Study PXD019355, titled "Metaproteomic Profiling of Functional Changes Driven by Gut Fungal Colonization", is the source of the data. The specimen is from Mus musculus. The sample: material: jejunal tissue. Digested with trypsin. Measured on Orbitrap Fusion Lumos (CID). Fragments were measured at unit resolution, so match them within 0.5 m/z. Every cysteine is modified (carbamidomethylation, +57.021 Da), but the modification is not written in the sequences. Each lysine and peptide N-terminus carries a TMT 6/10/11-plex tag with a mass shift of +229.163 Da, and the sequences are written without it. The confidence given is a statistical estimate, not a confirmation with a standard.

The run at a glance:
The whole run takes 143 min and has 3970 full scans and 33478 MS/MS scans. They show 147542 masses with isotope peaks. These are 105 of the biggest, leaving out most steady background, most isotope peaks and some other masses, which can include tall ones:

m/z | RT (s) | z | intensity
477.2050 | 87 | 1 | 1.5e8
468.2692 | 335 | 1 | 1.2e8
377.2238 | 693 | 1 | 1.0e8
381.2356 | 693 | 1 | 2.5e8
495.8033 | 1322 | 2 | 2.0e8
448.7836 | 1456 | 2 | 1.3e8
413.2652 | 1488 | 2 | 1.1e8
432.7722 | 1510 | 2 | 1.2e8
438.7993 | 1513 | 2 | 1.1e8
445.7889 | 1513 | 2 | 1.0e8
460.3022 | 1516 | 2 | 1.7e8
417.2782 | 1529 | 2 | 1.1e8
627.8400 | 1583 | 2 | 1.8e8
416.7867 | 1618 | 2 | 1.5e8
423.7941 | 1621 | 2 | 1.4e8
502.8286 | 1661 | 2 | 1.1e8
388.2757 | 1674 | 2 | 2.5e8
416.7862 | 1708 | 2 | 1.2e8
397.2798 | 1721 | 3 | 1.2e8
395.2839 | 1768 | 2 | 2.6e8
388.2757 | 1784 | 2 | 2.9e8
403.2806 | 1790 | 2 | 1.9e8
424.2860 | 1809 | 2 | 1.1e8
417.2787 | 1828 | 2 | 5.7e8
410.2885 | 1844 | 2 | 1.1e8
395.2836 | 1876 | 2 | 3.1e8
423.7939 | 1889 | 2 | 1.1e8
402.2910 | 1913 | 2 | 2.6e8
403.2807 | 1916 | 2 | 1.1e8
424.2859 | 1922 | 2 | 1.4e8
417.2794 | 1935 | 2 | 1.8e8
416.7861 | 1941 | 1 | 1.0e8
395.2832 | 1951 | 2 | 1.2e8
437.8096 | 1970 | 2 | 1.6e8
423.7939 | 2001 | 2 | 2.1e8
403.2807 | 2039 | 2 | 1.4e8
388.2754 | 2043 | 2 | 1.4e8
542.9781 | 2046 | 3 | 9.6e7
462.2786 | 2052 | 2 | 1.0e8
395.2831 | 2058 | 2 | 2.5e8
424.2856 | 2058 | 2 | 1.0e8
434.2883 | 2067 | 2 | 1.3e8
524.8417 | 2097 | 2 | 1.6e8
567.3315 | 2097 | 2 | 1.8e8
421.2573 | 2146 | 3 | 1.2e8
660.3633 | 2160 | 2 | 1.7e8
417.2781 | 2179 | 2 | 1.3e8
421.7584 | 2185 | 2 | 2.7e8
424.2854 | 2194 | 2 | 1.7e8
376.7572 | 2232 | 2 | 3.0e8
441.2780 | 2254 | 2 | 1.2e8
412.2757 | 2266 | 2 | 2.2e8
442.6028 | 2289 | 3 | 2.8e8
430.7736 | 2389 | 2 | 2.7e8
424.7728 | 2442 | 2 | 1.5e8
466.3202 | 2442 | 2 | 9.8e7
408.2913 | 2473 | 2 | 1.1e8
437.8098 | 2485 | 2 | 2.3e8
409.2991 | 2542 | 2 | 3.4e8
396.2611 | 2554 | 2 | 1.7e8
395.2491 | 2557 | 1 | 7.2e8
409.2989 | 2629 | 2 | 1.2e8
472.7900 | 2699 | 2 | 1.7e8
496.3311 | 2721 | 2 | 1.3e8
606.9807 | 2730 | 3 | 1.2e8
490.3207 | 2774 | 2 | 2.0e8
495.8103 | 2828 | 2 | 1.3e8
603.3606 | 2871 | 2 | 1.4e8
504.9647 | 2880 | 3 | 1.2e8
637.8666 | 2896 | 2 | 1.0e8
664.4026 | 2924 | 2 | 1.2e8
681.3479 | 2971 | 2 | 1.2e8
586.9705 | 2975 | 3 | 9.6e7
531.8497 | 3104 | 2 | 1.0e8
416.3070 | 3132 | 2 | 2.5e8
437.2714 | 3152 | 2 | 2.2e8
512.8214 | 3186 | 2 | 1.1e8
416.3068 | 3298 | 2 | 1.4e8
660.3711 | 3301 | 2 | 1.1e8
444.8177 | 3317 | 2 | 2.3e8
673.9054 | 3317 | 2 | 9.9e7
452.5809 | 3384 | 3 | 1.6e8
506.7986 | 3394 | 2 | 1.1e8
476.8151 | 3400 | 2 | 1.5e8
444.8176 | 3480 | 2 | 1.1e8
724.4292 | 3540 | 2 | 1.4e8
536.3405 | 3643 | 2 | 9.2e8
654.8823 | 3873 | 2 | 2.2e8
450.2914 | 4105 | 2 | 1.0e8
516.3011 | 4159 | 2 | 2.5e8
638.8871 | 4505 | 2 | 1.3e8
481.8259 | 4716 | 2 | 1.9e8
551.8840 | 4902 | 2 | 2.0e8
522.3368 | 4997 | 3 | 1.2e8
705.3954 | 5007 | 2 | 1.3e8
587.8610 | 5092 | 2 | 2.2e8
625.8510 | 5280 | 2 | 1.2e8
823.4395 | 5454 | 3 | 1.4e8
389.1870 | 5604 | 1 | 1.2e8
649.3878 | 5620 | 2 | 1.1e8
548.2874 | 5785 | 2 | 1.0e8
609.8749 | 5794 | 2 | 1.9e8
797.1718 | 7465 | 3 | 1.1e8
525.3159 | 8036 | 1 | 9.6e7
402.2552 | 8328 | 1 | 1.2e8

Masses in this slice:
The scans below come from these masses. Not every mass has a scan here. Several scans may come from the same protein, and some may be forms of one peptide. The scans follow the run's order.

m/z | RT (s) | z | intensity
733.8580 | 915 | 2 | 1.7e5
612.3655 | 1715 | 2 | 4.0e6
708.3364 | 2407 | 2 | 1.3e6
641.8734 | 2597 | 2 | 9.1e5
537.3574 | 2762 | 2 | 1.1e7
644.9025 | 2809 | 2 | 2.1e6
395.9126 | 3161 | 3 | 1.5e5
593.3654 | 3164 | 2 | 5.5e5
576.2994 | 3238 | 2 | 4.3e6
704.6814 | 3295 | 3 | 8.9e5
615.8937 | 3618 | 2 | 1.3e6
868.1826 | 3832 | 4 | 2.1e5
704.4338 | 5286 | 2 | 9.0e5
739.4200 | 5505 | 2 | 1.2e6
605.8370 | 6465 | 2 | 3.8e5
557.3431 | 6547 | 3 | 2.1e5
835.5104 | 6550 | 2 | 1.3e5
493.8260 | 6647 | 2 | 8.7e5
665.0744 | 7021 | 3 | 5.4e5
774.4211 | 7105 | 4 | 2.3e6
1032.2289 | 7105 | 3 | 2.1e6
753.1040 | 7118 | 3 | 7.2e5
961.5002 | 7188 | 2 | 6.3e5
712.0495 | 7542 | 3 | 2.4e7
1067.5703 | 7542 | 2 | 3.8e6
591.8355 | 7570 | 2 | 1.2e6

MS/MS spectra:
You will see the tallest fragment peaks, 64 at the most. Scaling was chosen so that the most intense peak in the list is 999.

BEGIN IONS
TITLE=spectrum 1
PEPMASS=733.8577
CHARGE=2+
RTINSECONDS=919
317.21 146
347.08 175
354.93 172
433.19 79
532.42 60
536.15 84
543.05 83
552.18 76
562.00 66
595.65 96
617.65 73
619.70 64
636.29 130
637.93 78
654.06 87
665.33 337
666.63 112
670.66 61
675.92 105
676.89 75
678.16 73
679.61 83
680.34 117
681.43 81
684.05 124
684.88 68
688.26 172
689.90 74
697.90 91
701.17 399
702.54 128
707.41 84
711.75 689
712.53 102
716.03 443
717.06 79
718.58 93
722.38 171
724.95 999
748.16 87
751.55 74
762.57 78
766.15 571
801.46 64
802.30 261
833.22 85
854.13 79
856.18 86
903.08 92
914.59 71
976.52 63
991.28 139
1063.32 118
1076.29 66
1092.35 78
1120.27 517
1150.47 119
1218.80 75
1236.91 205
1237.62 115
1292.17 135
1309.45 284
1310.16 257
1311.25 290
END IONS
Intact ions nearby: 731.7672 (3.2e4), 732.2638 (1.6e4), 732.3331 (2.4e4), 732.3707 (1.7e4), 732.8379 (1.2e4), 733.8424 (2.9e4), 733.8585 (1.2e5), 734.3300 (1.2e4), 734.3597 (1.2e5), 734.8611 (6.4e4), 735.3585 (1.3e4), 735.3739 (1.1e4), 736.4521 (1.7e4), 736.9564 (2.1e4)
Interpreted peaks:
| m/z | ion |
|---|---|
| 347.08 | y3 |
| 701.17 | y6 |
| 802.30 | y7 |
| 903.08 | y8 |
| 1063.32 | y9 |
| 532.42 | y9++ |
| 1150.47 | y10 |
| 317.21 | b1 |
| 665.33 | b4 |
| 766.15 | b5 |
| 991.28 | b7 |
| 1120.27 | b8 |
| 748.16 | b5-H2O |
| 536.15 | a3 |
| 1092.35 | a8 |
| 724.95 | precursor-H2O++ |
Proposed sequence: SSCTTPQEATR
Reliability: 0.99
From: Trifunctional enzyme subunit alpha, mitochondrial (Hadha, Q8BMS1)

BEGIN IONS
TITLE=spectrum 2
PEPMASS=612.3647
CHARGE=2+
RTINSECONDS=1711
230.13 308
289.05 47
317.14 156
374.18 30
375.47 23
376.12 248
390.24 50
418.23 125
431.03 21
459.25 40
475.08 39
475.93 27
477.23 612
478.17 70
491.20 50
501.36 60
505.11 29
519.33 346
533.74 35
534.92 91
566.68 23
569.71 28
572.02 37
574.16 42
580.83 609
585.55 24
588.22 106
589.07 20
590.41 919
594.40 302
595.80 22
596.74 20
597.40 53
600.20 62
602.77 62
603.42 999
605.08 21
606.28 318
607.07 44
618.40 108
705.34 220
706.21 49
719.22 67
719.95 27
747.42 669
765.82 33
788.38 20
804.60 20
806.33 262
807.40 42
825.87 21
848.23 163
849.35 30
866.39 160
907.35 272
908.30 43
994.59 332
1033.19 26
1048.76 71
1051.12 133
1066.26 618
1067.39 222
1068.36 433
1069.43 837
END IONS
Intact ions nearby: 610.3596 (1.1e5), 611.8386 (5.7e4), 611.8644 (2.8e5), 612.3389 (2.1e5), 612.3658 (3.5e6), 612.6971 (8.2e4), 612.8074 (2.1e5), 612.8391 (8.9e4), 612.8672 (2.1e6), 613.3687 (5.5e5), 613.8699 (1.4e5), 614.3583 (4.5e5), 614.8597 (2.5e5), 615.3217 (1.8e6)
Interpreted peaks:
| m/z | ion |
|---|---|
| 376.12 | y1 |
| 477.23 | y2 |
| 606.28 | y3 |
| 705.34 | y4 |
| 806.33 | y5 |
| 907.35 | y6 |
| 317.14 | b1 |
| 418.23 | b2 |
| 519.33 | b3 |
| 618.40 | b4 |
| 747.42 | b5 |
| 848.23 | b6 |
| 459.25 | y2-H2O |
| 588.22 | y3-H2O |
| 788.38 | y5-H2O |
| 501.36 | b3-H2O |
| 600.20 | b4-H2O |
| 289.05 | a1 |
| 390.24 | a2 |
| 491.20 | a3 |
| 603.42 | precursor-H2O++ |
| 478.17 | y2 isotope |
| 589.07 | y3-H2O isotope |
| 706.21 | y4 isotope |
| 807.40 | y5 isotope |
| 849.35 | b6 isotope |
| 908.30 | y6 isotope |
Proposed sequence: STTVETK
Reliability: 0.99
From: Rab GDP dissociation inhibitor beta (Gdi2, Q61598)

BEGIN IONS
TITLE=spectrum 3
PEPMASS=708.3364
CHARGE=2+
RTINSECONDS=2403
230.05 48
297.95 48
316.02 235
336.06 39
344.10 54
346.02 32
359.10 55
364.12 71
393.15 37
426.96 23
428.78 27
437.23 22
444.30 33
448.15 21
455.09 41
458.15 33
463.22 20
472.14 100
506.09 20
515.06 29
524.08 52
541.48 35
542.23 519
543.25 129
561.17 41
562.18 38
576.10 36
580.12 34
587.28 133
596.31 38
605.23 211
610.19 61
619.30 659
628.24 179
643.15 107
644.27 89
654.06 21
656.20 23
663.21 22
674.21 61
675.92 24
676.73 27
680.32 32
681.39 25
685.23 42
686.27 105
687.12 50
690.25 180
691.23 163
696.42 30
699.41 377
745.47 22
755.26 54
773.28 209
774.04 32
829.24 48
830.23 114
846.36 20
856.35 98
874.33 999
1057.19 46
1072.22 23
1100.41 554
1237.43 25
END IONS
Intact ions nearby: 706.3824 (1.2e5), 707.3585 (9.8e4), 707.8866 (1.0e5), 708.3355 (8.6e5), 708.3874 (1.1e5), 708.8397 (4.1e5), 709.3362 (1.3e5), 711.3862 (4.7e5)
Interpreted peaks:
| m/z | ion |
|---|---|
| 316.02 | y2 |
| 542.23 | y4 |
| 643.15 | y5 |
| 829.24 | y7 |
| 359.10 | b1 |
| 458.15 | b2 |
| 587.28 | b3 |
| 674.21 | b4 |
| 773.28 | b5 |
| 874.33 | b6 |
| 1100.41 | b8 |
| 1237.43 | b9 |
| 619.30 | b9++ |
| 297.95 | y2-H2O |
| 426.96 | y3-H2O |
| 524.08 | y4-H2O |
| 656.20 | b4-H2O |
| 755.26 | b5-H2O |
| 856.35 | b6-H2O |
| 846.36 | a6 |
| 699.41 | precursor-H2O++ |
| 543.25 | y4 isotope |
Proposed sequence: EVESVTPEHC
Reliability: 0.99
From: Trifunctional enzyme subunit alpha, mitochondrial (Hadha, Q8BMS1)

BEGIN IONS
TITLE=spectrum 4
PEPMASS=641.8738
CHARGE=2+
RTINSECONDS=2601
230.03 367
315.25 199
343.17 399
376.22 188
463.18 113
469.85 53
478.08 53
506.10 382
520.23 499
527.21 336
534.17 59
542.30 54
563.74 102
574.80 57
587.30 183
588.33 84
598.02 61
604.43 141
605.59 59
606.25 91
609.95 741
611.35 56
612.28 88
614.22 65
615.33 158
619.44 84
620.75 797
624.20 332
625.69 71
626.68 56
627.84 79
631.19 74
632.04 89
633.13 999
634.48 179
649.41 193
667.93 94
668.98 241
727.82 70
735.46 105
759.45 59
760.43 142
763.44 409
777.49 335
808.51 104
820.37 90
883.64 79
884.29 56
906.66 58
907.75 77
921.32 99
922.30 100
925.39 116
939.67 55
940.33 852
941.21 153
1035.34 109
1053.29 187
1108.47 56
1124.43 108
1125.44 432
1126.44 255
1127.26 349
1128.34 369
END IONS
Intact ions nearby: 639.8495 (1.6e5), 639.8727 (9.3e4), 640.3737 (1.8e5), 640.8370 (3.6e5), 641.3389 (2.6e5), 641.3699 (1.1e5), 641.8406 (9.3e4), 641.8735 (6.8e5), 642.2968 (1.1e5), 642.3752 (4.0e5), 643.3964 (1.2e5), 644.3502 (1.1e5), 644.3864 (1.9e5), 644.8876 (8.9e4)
Interpreted peaks:
| m/z | ion |
|---|---|
| 376.22 | y1 |
| 463.18 | y2 |
| 520.23 | y3 |
| 649.41 | y4 |
| 777.49 | y5 |
| 940.33 | y6 |
| 343.17 | b1 |
| 506.10 | b2 |
| 634.48 | b3 |
| 763.44 | b4 |
| 820.37 | b5 |
| 631.19 | y4-H2O |
| 759.45 | y5-H2O |
| 760.43 | y5-NH3 |
| 315.25 | a1 |
| 478.08 | a2 |
| 606.25 | a3 |
| 633.13 | precursor-H2O++ |
| 941.21 | y6 isotope |
Proposed sequence: IYQEGSK
Reliability: 0.99
From: Trifunctional enzyme subunit alpha, mitochondrial (Hadha, Q8BMS1)

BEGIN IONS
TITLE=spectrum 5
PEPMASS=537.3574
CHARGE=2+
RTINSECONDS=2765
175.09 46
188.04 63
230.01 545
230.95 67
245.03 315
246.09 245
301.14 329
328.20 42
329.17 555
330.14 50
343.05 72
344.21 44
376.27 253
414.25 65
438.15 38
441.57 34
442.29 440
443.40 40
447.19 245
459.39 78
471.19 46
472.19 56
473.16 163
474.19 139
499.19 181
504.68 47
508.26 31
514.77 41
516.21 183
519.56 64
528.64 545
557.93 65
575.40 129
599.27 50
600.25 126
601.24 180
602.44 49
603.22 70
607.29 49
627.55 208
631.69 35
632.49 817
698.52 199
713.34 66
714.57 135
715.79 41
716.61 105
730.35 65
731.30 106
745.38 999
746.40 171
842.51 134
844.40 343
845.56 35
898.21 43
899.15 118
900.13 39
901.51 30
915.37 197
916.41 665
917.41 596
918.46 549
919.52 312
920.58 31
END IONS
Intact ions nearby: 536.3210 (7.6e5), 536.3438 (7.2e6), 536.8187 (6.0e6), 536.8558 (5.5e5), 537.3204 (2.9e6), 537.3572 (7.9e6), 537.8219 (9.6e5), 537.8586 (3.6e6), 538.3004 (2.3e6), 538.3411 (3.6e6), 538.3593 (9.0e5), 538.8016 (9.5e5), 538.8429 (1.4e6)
Interpreted peaks:
| m/z | ion |
|---|---|
| 376.27 | y1 |
| 447.19 | y2 |
| 575.40 | y4 |
| 632.49 | y5 |
| 731.30 | y6 |
| 343.05 | b1 |
| 442.29 | b2 |
| 499.19 | b3 |
| 627.55 | b5 |
| 698.52 | b6 |
| 714.57 | y6-NH3 |
| 414.25 | a2 |
| 528.64 | precursor-H2O++ |
| 443.40 | b2 isotope |
Proposed sequence: LVGAGAK
Reliability: 0.98
From: Sulfide:quinone oxidoreductase, mitochondrial (Sqor, Q9R112)

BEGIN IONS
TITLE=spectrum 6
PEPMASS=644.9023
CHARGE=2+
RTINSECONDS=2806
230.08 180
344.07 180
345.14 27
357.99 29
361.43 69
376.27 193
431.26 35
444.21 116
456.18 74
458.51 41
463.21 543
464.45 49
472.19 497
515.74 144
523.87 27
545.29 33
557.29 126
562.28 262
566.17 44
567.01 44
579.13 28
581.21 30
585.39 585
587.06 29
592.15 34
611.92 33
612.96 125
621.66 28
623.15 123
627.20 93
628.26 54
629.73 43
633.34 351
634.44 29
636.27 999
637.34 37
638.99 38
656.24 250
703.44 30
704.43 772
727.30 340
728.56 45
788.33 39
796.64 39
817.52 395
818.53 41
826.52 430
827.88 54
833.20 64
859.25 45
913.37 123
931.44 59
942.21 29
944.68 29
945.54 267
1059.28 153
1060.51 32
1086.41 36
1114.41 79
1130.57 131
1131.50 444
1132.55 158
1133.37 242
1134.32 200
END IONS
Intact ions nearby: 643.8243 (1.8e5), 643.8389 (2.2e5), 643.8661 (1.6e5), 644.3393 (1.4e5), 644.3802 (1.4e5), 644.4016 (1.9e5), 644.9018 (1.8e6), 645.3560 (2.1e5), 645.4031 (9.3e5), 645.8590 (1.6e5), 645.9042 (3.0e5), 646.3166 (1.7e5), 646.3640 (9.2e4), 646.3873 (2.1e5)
Interpreted peaks:
| m/z | ion |
|---|---|
| 376.27 | y1 |
| 463.21 | y2 |
| 562.28 | y3 |
| 633.34 | y4 |
| 704.43 | y5 |
| 817.52 | y6 |
| 945.54 | y7 |
| 344.07 | b1 |
| 472.19 | b2 |
| 585.39 | b3 |
| 656.24 | b4 |
| 727.30 | b5 |
| 826.52 | b6 |
| 913.37 | b7 |
| 545.29 | y3-NH3 |
| 444.21 | a2 |
| 557.29 | a3 |
| 634.44 | y4 isotope |
| 818.53 | y6 isotope |
Proposed sequence: NQIAAVSK
Reliability: 0.99
From: Trifunctional enzyme subunit alpha, mitochondrial (Hadha, Q8BMS1)

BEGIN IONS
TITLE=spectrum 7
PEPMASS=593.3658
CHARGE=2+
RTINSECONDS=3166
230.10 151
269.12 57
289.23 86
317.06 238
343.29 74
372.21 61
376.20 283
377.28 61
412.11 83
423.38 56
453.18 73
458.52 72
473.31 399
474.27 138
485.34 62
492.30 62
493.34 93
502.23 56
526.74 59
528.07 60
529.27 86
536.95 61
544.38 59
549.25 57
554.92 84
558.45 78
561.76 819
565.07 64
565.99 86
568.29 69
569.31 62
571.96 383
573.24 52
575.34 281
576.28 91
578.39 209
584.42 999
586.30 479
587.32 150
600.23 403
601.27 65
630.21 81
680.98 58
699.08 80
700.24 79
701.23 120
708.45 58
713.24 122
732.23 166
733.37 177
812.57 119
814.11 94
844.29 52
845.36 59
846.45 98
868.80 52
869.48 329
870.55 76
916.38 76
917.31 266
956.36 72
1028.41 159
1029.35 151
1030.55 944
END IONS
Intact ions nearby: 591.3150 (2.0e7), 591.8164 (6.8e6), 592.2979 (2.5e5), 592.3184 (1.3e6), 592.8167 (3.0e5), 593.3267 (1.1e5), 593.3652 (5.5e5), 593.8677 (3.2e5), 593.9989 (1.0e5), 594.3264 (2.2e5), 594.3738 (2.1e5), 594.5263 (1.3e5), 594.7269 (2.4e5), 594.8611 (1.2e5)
Interpreted peaks:
| m/z | ion |
|---|---|
| 376.20 | y1 |
| 473.31 | y2 |
| 586.30 | y3 |
| 701.23 | y4 |
| 869.48 | y6 |
| 317.06 | b1 |
| 485.34 | b3 |
| 600.23 | b4 |
| 713.24 | b5 |
| 568.29 | y3-H2O |
| 289.23 | a1 |
| 584.42 | precursor-H2O++ |
| 377.28 | y1 isotope |
| 474.27 | y2 isotope |
| 587.32 | y3 isotope |
| 601.27 | b4 isotope |
| 870.55 | y6 isotope |
Proposed sequence: SPADLPK
Reliability: 0.95
From: Cathepsin Z (Ctsz, Q9WUU7)

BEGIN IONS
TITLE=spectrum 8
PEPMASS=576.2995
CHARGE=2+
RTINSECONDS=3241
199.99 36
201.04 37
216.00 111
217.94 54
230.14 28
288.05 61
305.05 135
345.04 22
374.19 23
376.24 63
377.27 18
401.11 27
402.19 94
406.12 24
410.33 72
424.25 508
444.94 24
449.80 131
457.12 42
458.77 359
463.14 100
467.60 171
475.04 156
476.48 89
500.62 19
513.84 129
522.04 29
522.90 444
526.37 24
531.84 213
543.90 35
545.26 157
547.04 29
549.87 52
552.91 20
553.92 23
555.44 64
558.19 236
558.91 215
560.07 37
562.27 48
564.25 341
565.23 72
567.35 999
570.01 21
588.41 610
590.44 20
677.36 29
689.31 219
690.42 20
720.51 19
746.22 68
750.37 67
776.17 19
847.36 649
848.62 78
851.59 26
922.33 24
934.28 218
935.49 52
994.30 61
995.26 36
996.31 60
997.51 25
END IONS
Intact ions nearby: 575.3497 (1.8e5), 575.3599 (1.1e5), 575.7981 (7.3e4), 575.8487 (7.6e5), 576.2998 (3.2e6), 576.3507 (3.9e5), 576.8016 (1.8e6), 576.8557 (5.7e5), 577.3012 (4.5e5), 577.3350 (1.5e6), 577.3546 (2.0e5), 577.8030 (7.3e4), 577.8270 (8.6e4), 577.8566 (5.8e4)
Interpreted peaks:
| m/z | ion |
|---|---|
| 217.94 | y2 |
| 305.05 | y3 |
| 406.12 | y4 |
| 463.14 | y5 |
| 564.25 | y6 |
| 677.36 | y7 |
| 475.04 | b2 |
| 588.41 | b3 |
| 689.31 | b4 |
| 746.22 | b5 |
| 847.36 | b6 |
| 934.28 | b7 |
| 199.99 | y2-H2O |
| 201.04 | y2-NH3 |
| 288.05 | y3-NH3 |
| 457.12 | b2-H2O |
| 567.35 | precursor-H2O++ |
| 565.23 | y6 isotope |
| 690.42 | b4 isotope |
Proposed sequence: NMITGTSQA
Reliability: 0.99
From: Elongation factor 1-alpha 1 (Eef1a1, P10126) (or a close relative)

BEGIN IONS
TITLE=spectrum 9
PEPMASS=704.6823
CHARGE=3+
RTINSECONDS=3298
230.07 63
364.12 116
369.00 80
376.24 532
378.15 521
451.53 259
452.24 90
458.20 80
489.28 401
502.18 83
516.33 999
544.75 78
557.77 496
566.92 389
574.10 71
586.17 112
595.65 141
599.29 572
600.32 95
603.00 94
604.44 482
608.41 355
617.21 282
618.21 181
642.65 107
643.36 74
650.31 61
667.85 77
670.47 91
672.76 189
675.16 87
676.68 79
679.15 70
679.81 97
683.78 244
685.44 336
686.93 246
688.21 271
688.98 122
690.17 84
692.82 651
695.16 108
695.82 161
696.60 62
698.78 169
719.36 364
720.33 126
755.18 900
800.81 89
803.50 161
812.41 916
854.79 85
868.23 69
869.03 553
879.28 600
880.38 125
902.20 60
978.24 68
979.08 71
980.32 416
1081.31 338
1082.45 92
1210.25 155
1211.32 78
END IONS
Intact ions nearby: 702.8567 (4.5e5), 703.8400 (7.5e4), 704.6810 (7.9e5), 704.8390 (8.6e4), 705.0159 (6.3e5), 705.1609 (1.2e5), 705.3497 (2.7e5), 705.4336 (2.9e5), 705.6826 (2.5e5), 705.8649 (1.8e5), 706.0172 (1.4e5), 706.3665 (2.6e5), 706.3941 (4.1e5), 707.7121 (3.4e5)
Interpreted peaks:
| m/z | ion |
|---|---|
| 376.24 | y1 |
| 489.28 | y2 |
| 604.44 | y3 |
| 719.36 | y4 |
| 879.28 | y5 |
| 980.32 | y6 |
| 1081.31 | y7 |
| 1210.25 | y8 |
| 679.81 | y9++ |
| 378.15 | b5++ |
| 902.20 | b6 |
| 451.53 | b6++ |
| 516.33 | b7++ |
| 566.92 | b8++ |
| 617.21 | b9++ |
| 812.41 | b12++ |
| 869.03 | b13++ |
| 586.17 | y3-H2O |
| 557.77 | b8-H2O++ |
| 608.41 | b9-H2O++ |
| 688.21 | b10-H2O++ |
| 803.50 | b12-H2O++ |
| 755.18 | b5 or b11++ |
| 698.78 | precursor-H2O+++ |
| 720.33 | y4 isotope |
| 880.38 | y5 isotope |
| 1082.45 | y7 isotope |
| 1211.32 | y8 isotope |
Proposed sequence: DATTHFETTCDDIK
Reliability: 0.99
From: Rab GDP dissociation inhibitor beta (Gdi2, Q61598)

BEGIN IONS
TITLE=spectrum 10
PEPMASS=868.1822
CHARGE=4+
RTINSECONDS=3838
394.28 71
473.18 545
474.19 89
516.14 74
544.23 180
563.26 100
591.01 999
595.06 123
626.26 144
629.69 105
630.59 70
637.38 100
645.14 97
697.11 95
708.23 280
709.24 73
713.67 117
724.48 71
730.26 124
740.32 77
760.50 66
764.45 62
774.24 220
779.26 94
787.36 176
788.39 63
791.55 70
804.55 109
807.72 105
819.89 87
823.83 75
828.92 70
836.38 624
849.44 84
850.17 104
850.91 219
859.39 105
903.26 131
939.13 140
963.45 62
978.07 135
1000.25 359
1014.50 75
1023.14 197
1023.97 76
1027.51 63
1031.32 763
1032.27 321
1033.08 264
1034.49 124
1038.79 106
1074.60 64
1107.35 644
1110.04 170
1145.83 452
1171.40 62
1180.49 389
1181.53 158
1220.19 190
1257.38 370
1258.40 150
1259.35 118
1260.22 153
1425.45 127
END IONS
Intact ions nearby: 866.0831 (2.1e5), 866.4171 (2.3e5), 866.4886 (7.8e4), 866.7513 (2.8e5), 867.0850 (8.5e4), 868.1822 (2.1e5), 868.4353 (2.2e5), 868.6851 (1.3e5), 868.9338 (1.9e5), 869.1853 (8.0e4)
Interpreted peaks:
| m/z | ion |
|---|---|
| 473.18 | y2 |
| 544.23 | y3 |
| 730.26 | y5 |
| 787.36 | y6 |
| 394.28 | y6++ |
| 1180.49 | y11 |
| 591.01 | y11++ |
| 626.26 | y12++ |
| 939.13 | y18++ |
| 1023.14 | y20++ |
| 1107.35 | y22++ |
| 1171.40 | y23++ |
| 1220.19 | y24++ |
| 645.14 | b5 |
| 774.24 | b6 |
| 903.26 | b7 |
| 1031.32 | b8 |
| 516.14 | b8++ |
| 1257.38 | b10 |
| 1425.45 | b12 |
| 1038.79 | b18++ |
| 1074.60 | b19++ |
| 1110.04 | b20++ |
| 1145.83 | b21++ |
| 474.19 | y2 isotope |
| 788.39 | y6 isotope |
| 1032.27 | b8 isotope |
| 1181.53 | y11 isotope |
| 1258.40 | b10 isotope |
Proposed sequence: SEGAAEEQPEPAPAPEQEAAAPGPAAGGEAPK
Reliability: 0.90
From: Brain acid soluble protein 1 (Basp1, Q91XV3)

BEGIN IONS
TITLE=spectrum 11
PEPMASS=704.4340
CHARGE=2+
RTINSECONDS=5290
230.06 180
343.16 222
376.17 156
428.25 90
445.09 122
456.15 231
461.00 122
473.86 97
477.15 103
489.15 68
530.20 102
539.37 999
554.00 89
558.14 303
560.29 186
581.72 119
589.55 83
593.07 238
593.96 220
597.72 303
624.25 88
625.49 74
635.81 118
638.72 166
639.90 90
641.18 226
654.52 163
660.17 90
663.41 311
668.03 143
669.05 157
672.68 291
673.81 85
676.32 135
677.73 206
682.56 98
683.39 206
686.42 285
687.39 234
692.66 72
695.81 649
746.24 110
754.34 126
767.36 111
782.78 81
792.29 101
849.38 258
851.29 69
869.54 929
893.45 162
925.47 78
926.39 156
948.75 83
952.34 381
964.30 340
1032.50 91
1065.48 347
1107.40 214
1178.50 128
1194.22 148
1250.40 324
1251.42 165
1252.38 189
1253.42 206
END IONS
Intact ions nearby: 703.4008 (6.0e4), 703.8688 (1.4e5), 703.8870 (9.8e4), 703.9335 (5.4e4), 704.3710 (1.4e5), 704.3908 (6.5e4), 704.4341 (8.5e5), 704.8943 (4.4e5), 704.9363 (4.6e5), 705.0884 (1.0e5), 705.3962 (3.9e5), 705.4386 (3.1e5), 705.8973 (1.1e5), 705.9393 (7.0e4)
Interpreted peaks:
| m/z | ion |
|---|---|
| 376.17 | y1 |
| 539.37 | y2 |
| 767.36 | y4 |
| 952.34 | y6 |
| 1065.48 | y7 |
| 343.16 | b1 |
| 456.15 | b2 |
| 641.18 | b4 |
| 754.34 | b5 |
| 869.54 | b6 |
| 1032.50 | b7 |
| 624.25 | b4-NH3 |
| 851.29 | b6-H2O |
| 428.25 | a2 |
| 695.81 | precursor-H2O++ |
Proposed sequence: LIGQLDYK
Reliability: 0.99
From: Trifunctional enzyme subunit alpha, mitochondrial (Hadha, Q8BMS1)

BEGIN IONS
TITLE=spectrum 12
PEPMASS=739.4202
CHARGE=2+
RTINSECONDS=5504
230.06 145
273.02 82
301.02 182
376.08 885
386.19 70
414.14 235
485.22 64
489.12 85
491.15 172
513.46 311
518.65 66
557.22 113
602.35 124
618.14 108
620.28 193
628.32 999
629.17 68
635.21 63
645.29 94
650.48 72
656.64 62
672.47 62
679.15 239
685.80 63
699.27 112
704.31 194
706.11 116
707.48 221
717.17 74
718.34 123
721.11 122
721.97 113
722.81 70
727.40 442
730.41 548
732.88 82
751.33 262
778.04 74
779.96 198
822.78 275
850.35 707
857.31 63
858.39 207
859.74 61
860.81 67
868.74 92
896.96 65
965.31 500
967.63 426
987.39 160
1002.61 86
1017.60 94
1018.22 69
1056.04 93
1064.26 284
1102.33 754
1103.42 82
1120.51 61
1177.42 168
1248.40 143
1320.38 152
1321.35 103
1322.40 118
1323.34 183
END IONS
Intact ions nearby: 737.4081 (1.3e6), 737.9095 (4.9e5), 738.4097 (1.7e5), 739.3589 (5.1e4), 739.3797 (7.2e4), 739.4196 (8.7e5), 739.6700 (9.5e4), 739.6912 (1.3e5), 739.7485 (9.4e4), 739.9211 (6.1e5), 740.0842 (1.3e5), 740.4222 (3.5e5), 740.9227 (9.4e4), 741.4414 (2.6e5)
Interpreted peaks:
| m/z | ion |
|---|---|
| 376.08 | y1 |
| 491.15 | y2 |
| 620.28 | y3 |
| 751.33 | y4 |
| 850.35 | y5 |
| 965.31 | y6 |
| 1064.26 | y7 |
| 1177.42 | y8 |
| 301.02 | b1 |
| 414.14 | b2 |
| 513.46 | b3 |
| 628.32 | b4 |
| 727.40 | b5 |
| 858.39 | b6 |
| 987.39 | b7 |
| 1102.33 | b8 |
| 273.02 | a1 |
| 386.19 | a2 |
| 485.22 | a3 |
| 699.27 | a5 |
| 730.41 | precursor-H2O++ |
| 629.17 | b4 isotope |
| 1103.42 | b8 isotope |
Proposed sequence: ALVDVMEDK
Reliability: 0.99
From: L-lactate dehydrogenase A chain (Ldha, P06151)

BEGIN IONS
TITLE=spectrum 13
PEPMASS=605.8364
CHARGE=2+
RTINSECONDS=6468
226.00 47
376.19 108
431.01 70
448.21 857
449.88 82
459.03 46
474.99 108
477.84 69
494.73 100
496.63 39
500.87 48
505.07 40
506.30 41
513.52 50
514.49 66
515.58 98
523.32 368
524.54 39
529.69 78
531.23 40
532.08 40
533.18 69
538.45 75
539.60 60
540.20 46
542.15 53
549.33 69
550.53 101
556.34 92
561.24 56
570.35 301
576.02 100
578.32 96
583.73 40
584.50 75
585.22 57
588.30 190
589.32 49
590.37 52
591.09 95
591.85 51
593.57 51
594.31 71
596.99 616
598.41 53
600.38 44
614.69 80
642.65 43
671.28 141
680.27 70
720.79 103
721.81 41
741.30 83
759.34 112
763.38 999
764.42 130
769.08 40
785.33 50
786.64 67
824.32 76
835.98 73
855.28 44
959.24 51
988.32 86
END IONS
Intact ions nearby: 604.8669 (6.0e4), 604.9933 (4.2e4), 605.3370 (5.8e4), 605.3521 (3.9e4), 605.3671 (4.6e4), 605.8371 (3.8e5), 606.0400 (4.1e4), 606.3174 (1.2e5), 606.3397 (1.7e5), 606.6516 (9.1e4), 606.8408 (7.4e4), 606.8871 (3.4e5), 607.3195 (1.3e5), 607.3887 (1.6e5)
Interpreted peaks:
| m/z | ion |
|---|---|
| 448.21 | y4 |
| 600.38 | b4 |
| 763.38 | b5 |
| 988.32 | b7 |
| 596.99 | precursor-H2O++ |
| 764.42 | b5 isotope |
Proposed sequence: LVGTYPQGF
Reliability: 0.90
From: Leukotriene-B4 omega-hydroxylase 3 (Cyp4f14, Q9EP75)

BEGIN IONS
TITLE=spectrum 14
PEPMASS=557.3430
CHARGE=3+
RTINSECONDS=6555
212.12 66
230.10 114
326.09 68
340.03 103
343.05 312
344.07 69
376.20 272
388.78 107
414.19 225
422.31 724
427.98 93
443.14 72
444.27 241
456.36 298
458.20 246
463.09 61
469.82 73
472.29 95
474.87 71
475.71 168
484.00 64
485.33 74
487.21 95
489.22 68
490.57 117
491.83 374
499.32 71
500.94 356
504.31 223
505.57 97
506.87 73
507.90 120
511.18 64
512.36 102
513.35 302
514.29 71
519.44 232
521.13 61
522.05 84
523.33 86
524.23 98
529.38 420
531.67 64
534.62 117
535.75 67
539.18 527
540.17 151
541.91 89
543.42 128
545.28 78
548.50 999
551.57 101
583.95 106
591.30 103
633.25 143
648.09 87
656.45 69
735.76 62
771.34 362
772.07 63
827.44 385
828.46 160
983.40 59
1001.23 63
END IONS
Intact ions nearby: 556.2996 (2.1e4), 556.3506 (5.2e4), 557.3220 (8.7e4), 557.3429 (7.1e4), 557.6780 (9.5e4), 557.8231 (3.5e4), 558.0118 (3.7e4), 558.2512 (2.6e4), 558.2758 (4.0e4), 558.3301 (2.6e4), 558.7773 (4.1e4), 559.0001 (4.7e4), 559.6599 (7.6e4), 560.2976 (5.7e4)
Interpreted peaks:
| m/z | ion |
|---|---|
| 376.20 | y1 |
| 504.31 | y2 |
| 633.25 | y3 |
| 422.31 | y5++ |
| 543.42 | y7++ |
| 343.05 | b1 |
| 472.29 | b2 |
| 827.44 | b5 |
| 414.19 | b5++ |
| 519.44 | b7++ |
| 583.95 | b8++ |
| 648.09 | b9++ |
| 444.27 | a2 |
| 487.21 | y2-NH3 or y6++ |
| 551.57 | precursor-H2O+++ |
| 828.46 | b5 isotope |
Proposed sequence: LELLEPIEQK
Reliability: 0.99
From: Rab GDP dissociation inhibitor beta (Gdi2, Q61598)

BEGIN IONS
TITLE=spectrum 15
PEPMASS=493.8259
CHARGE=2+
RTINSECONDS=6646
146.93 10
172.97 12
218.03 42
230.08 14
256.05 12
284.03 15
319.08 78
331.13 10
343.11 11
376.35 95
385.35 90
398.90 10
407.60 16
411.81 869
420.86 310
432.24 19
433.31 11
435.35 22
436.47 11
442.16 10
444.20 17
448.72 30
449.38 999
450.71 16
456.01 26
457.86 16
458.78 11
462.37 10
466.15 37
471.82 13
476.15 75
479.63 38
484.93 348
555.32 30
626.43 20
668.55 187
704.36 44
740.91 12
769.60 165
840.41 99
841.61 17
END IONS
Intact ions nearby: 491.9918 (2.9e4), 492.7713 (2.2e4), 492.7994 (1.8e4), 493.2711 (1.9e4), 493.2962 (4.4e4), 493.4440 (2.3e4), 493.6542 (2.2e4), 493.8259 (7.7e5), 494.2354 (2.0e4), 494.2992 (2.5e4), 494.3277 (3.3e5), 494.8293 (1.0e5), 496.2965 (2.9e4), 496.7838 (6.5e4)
Interpreted peaks:
| m/z | ion |
|---|---|
| 218.03 | y3 |
| 319.08 | y4 |
| 555.32 | b3 |
| 668.55 | b4 |
| 769.60 | b5 |
| 840.41 | b6 |
| 484.93 | precursor-H2O++ |
Proposed sequence: LVIITAGA
Reliability: 0.99
From: L-lactate dehydrogenase A chain (Ldha, P06151) (or a close relative)

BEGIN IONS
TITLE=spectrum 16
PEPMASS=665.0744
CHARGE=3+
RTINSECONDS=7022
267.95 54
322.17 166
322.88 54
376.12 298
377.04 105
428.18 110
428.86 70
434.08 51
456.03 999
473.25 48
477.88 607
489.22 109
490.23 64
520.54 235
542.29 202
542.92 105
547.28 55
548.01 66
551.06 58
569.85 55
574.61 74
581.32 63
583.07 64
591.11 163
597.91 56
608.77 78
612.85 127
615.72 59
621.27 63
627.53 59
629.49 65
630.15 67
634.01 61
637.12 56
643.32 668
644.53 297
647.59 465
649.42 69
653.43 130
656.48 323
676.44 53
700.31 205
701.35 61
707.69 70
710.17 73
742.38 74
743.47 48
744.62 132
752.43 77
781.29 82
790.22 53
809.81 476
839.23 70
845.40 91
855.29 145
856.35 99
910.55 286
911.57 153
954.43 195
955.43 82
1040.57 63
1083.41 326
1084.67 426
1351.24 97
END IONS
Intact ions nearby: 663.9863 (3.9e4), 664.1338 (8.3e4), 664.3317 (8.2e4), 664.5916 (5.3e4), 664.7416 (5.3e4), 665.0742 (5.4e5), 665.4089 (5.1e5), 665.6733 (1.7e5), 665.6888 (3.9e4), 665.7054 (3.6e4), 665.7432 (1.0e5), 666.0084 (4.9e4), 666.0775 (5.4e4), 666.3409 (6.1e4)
Interpreted peaks:
| m/z | ion |
|---|---|
| 376.12 | y1 |
| 489.22 | y2 |
| 643.32 | y4 |
| 322.17 | y4++ |
| 700.31 | y5 |
| 910.55 | y7 |
| 456.03 | y7++ |
| 520.54 | y8++ |
| 569.85 | y9++ |
| 742.38 | b5 |
| 855.29 | b6 |
| 428.18 | b6++ |
| 954.43 | b7 |
| 477.88 | b7++ |
| 1083.41 | b8 |
| 542.29 | b8++ |
| 591.11 | b9++ |
| 647.59 | b10++ |
| 809.81 | b14++ |
| 845.40 | y14-NH3++ or y14-H2O++ |
| 377.04 | y1 isotope |
| 701.35 | y5 isotope |
| 856.35 | b6 isotope |
| 911.57 | y7 isotope |
| 955.43 | b7 isotope |
Proposed sequence: GLVDQLVEPLGPGIK
Reliability: 0.99
From: Trifunctional enzyme subunit alpha, mitochondrial (Hadha, Q8BMS1)

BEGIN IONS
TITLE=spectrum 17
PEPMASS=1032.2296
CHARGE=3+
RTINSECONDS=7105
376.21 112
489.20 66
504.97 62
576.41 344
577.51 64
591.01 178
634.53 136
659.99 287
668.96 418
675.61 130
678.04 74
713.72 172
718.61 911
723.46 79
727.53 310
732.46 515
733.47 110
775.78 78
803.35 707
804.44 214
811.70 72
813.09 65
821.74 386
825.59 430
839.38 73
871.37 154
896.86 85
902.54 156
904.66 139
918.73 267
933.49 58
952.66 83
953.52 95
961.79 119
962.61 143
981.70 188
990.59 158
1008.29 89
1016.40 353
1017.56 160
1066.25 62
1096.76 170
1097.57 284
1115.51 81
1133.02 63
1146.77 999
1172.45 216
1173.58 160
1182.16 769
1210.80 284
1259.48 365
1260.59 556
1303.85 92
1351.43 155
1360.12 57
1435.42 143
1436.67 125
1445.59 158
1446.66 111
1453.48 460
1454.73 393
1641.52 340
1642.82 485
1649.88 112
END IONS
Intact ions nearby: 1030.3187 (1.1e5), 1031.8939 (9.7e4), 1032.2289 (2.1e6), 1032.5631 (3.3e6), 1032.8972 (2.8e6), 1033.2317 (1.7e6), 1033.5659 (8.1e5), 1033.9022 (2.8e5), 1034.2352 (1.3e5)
Interpreted peaks:
| m/z | ion |
|---|---|
| 376.21 | y1 |
| 489.20 | y2 |
| 576.41 | y3 |
| 732.46 | y5 |
| 803.35 | y6 |
| 902.54 | y7 |
| 1016.40 | y8 |
| 1115.51 | y9 |
| 1172.45 | y10 |
| 1259.48 | y11 |
| 1445.59 | y12 |
| 723.46 | y12++ |
| 1641.52 | y14 |
| 821.74 | y14++ |
| 871.37 | b6 |
| 1008.29 | b7 |
| 504.97 | b7++ |
| 591.01 | b9++ |
| 634.53 | b10++ |
| 678.04 | b11++ |
| 1453.48 | b12 |
| 727.53 | b12++ |
| 775.78 | b13++ |
| 1649.88 | b14 |
| 825.59 | b14++ |
| 918.73 | b15++ |
| 961.79 | b16++ |
| 990.59 | b17++ |
| 1096.76 | b19++ |
| 1146.77 | b20++ |
| 1182.16 | b21++ |
| 1210.80 | b22++ |
| 1260.59 | b23++ |
| 1303.85 | b24++ |
| 1360.12 | b25++ |
| 1435.42 | b12-H2O |
| 1351.43 | b25-NH3++ or b25-H2O++ |
| 577.51 | y3 isotope |
| 733.47 | y5 isotope |
| 804.44 | y6 isotope |
| 1017.56 | y8 isotope |
| 1173.58 | y10 isotope |
| 1446.66 | y12 isotope |
Proposed sequence: GWVLGEHGDSSVPVWSGVNVAGVSLK
Reliability: 0.99
From: L-lactate dehydrogenase A chain (Ldha, P06151)

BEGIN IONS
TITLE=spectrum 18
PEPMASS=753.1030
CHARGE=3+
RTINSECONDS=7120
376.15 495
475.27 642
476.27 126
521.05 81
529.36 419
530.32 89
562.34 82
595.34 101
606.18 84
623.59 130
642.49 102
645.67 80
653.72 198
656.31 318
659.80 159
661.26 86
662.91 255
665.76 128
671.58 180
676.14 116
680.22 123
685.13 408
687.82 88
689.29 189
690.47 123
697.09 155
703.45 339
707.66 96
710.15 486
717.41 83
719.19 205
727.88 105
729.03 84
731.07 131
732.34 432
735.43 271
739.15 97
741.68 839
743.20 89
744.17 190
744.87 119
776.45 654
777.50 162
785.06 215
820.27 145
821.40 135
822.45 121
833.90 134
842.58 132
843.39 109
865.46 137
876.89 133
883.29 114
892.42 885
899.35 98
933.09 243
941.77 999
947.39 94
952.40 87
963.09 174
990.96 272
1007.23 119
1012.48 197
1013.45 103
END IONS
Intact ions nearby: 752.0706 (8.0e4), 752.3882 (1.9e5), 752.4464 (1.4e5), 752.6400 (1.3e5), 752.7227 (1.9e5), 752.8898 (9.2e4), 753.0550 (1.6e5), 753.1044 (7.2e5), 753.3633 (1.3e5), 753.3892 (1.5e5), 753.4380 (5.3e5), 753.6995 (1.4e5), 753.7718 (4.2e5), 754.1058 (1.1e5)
Interpreted peaks:
| m/z | ion |
|---|---|
| 376.15 | y1 |
| 475.27 | y2 |
| 689.29 | y4 |
| 776.45 | y5 |
| 623.59 | y10++ |
| 529.36 | b3 |
| 899.35 | b6 |
| 1012.48 | b7 |
| 656.31 | b10++ |
| 685.13 | b11++ |
| 741.68 | b12++ |
| 785.06 | b13++ |
| 842.58 | b14++ |
| 892.42 | b15++ |
| 941.77 | b16++ |
| 732.34 | b12-H2O++ |
| 476.27 | y2 isotope |
| 530.32 | b3 isotope |
| 777.50 | y5 isotope |
| 1013.45 | b7 isotope |
Proposed sequence: LSVPCILGQNGISDVVK
Reliability: 0.99
From: L-lactate dehydrogenase A chain (Ldha, P06151)

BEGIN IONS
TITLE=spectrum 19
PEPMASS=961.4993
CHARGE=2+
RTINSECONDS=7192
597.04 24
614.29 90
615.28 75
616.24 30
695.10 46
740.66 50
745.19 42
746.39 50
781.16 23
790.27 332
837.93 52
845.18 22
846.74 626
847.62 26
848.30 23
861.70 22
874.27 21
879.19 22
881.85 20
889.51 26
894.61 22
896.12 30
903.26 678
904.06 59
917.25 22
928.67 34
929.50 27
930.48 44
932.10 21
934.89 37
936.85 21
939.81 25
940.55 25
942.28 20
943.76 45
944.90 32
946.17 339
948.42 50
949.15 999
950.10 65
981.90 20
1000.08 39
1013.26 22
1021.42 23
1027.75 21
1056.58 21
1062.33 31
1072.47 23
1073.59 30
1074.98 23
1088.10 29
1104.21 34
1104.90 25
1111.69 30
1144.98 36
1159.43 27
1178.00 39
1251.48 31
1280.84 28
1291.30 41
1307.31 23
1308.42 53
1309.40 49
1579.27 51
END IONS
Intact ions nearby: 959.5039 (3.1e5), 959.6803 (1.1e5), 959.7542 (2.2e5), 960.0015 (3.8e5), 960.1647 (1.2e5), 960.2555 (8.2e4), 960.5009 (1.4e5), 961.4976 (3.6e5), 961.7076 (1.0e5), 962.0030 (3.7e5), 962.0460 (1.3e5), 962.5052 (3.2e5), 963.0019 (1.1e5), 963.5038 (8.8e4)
Interpreted peaks:
| m/z | ion |
|---|---|
| 934.89 | b7 |
Proposed sequence: NMITGTSQADCAVLIV
Reliability: 0.60
Lower-ranked matches: anything else - 0.40
From: Elongation factor 1-alpha 1 (Eef1a1, P10126) (or a close relative), if the peptide is right

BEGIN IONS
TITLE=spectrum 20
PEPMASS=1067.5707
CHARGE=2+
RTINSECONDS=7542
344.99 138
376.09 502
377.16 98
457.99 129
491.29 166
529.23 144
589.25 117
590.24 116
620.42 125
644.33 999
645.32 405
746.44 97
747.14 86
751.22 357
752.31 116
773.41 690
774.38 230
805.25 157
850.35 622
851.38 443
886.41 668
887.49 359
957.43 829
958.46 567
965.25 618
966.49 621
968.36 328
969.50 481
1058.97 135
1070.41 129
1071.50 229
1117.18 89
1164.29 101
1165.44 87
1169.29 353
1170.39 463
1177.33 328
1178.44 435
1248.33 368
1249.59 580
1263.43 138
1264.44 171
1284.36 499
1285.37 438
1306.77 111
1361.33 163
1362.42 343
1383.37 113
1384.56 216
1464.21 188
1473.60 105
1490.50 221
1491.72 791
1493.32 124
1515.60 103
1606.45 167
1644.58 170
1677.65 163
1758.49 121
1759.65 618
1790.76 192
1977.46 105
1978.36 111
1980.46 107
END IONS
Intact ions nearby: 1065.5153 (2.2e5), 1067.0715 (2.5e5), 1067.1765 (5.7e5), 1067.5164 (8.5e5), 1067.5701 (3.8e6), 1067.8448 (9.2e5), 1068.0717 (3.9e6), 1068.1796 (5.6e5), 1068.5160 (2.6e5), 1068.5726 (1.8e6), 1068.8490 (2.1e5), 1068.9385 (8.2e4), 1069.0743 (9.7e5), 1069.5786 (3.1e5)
Against scan 12, the neutral mass is about 656.30 Da heavier. Recurring here: scan 12's y1, y2, y3, y4, y5, y6 and y8. Moved by the same mass: scan 12's b1 to 957.43 (b7 here), b2 to 1070.41 (b8 here), b3 to 1169.29 (b9 here), b4 to 1284.36 (b10 here), b5 to 1383.37 (b11 here).
Interpreted peaks:
| m/z | ion |
|---|---|
| 376.09 | y1 |
| 491.29 | y2 |
| 620.42 | y3 |
| 751.22 | y4 |
| 850.35 | y5 |
| 965.25 | y6 |
| 1177.33 | y8 |
| 589.25 | y8++ |
| 1248.33 | y9 |
| 1490.50 | y11 |
| 344.99 | b1 |
| 457.99 | b2 |
| 529.23 | b3 |
| 644.33 | b4 |
| 773.41 | b5 |
| 886.41 | b6 |
| 957.43 | b7 |
| 1070.41 | b8 |
| 1169.29 | b9 |
| 1284.36 | b10 |
| 1383.37 | b11 |
| 1758.49 | b14 |
| 1473.60 | y11-NH3 |
| 377.16 | y1 isotope |
| 645.32 | b4 isotope |
| 752.31 | y4 isotope |
| 774.38 | b5 isotope |
| 887.49 | b6 isotope |
| 958.46 | b7 isotope |
| 1285.37 | b10 isotope |
Proposed sequence: DLADELALVDVMEDK
Reliability: 0.99
From: L-lactate dehydrogenase A chain (Ldha, P06151)

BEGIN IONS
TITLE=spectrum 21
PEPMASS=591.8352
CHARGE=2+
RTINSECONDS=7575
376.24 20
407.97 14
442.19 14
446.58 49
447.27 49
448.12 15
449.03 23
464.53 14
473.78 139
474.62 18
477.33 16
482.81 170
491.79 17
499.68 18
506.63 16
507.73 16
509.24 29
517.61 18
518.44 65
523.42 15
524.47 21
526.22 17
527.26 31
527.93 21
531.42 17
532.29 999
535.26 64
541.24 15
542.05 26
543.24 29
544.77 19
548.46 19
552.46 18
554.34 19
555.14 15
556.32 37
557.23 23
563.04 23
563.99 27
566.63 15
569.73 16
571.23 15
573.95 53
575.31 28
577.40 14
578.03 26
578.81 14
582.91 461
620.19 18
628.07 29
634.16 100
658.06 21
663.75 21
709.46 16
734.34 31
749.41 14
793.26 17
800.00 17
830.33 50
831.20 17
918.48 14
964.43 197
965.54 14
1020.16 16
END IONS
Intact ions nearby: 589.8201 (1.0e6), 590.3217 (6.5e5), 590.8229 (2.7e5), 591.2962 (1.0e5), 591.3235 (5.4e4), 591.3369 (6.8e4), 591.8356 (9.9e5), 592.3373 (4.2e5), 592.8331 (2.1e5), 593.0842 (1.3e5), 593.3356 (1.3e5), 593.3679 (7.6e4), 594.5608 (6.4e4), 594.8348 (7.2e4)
Interpreted peaks: no assignments
Proposed sequence: unassigned

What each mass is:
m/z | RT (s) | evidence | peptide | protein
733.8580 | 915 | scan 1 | SSCTTPQEATR | Hadha
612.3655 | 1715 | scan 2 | STTVETK | Gdi2
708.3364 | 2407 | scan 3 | EVESVTPEHC | Hadha
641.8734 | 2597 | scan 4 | IYQEGSK | Hadha
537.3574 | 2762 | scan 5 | LVGAGAK | Sqor
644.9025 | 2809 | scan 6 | NQIAAVSK | Hadha
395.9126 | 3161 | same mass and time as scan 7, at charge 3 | SPADLPK | Ctsz
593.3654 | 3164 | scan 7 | SPADLPK | Ctsz
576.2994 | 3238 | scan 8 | NMITGTSQA | Eef1a1 (or a close relative)
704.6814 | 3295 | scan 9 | DATTHFETTCDDIK | Gdi2
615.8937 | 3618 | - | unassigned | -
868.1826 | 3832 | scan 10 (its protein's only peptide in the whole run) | SEGAAEEQPEPAPAPEQEAAAPGPAAGGEAPK | Basp1 (rests on one peptide)
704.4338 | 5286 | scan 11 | LIGQLDYK | Hadha
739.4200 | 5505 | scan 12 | ALVDVMEDK | Ldha
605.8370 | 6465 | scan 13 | LVGTYPQGF | Cyp4f14
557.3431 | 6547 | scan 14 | LELLEPIEQK | Gdi2
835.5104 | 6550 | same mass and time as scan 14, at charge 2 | LELLEPIEQK | Gdi2
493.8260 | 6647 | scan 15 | LVIITAGA | Ldha (or a close relative)
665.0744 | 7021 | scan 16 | GLVDQLVEPLGPGIK | Hadha
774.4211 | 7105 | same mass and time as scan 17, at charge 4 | GWVLGEHGDSSVPVWSGVNVAGVSLK | Ldha
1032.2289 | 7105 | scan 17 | GWVLGEHGDSSVPVWSGVNVAGVSLK | Ldha
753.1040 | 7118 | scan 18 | LSVPCILGQNGISDVVK | Ldha
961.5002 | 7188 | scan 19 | NMITGTSQADCAVLIV (uncertain) | Eef1a1 (or a close relative), if the peptide is right
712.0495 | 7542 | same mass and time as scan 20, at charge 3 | DLADELALVDVMEDK | Ldha
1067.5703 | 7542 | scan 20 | DLADELALVDVMEDK | Ldha
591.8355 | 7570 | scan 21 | unassigned | -

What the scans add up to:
- Scans 1, 3, 4, 6, 11 and 16: 6 peptides of Trifunctional enzyme subunit alpha, mitochondrial (Hadha, Q8BMS1). These scans cover residues 108-118, 216-230, 429-436, 461-470, 482-489 and 638-644 of its 763 residues.
- Scans 2, 9 and 14: 3 peptides of Rab GDP dissociation inhibitor beta (Gdi2, Q61598). These scans cover residues 354-360, 370-379 and 405-418 of its 445 residues.
- Scans 12, 15, 17, 18 and 20: 5 peptides of L-lactate dehydrogenase A chain (Ldha, P06151). These scans cover residues 43-57, 91-98, 187-212 and 289-305 of its 332 residues. 1 of the peptides could also come from a close relative.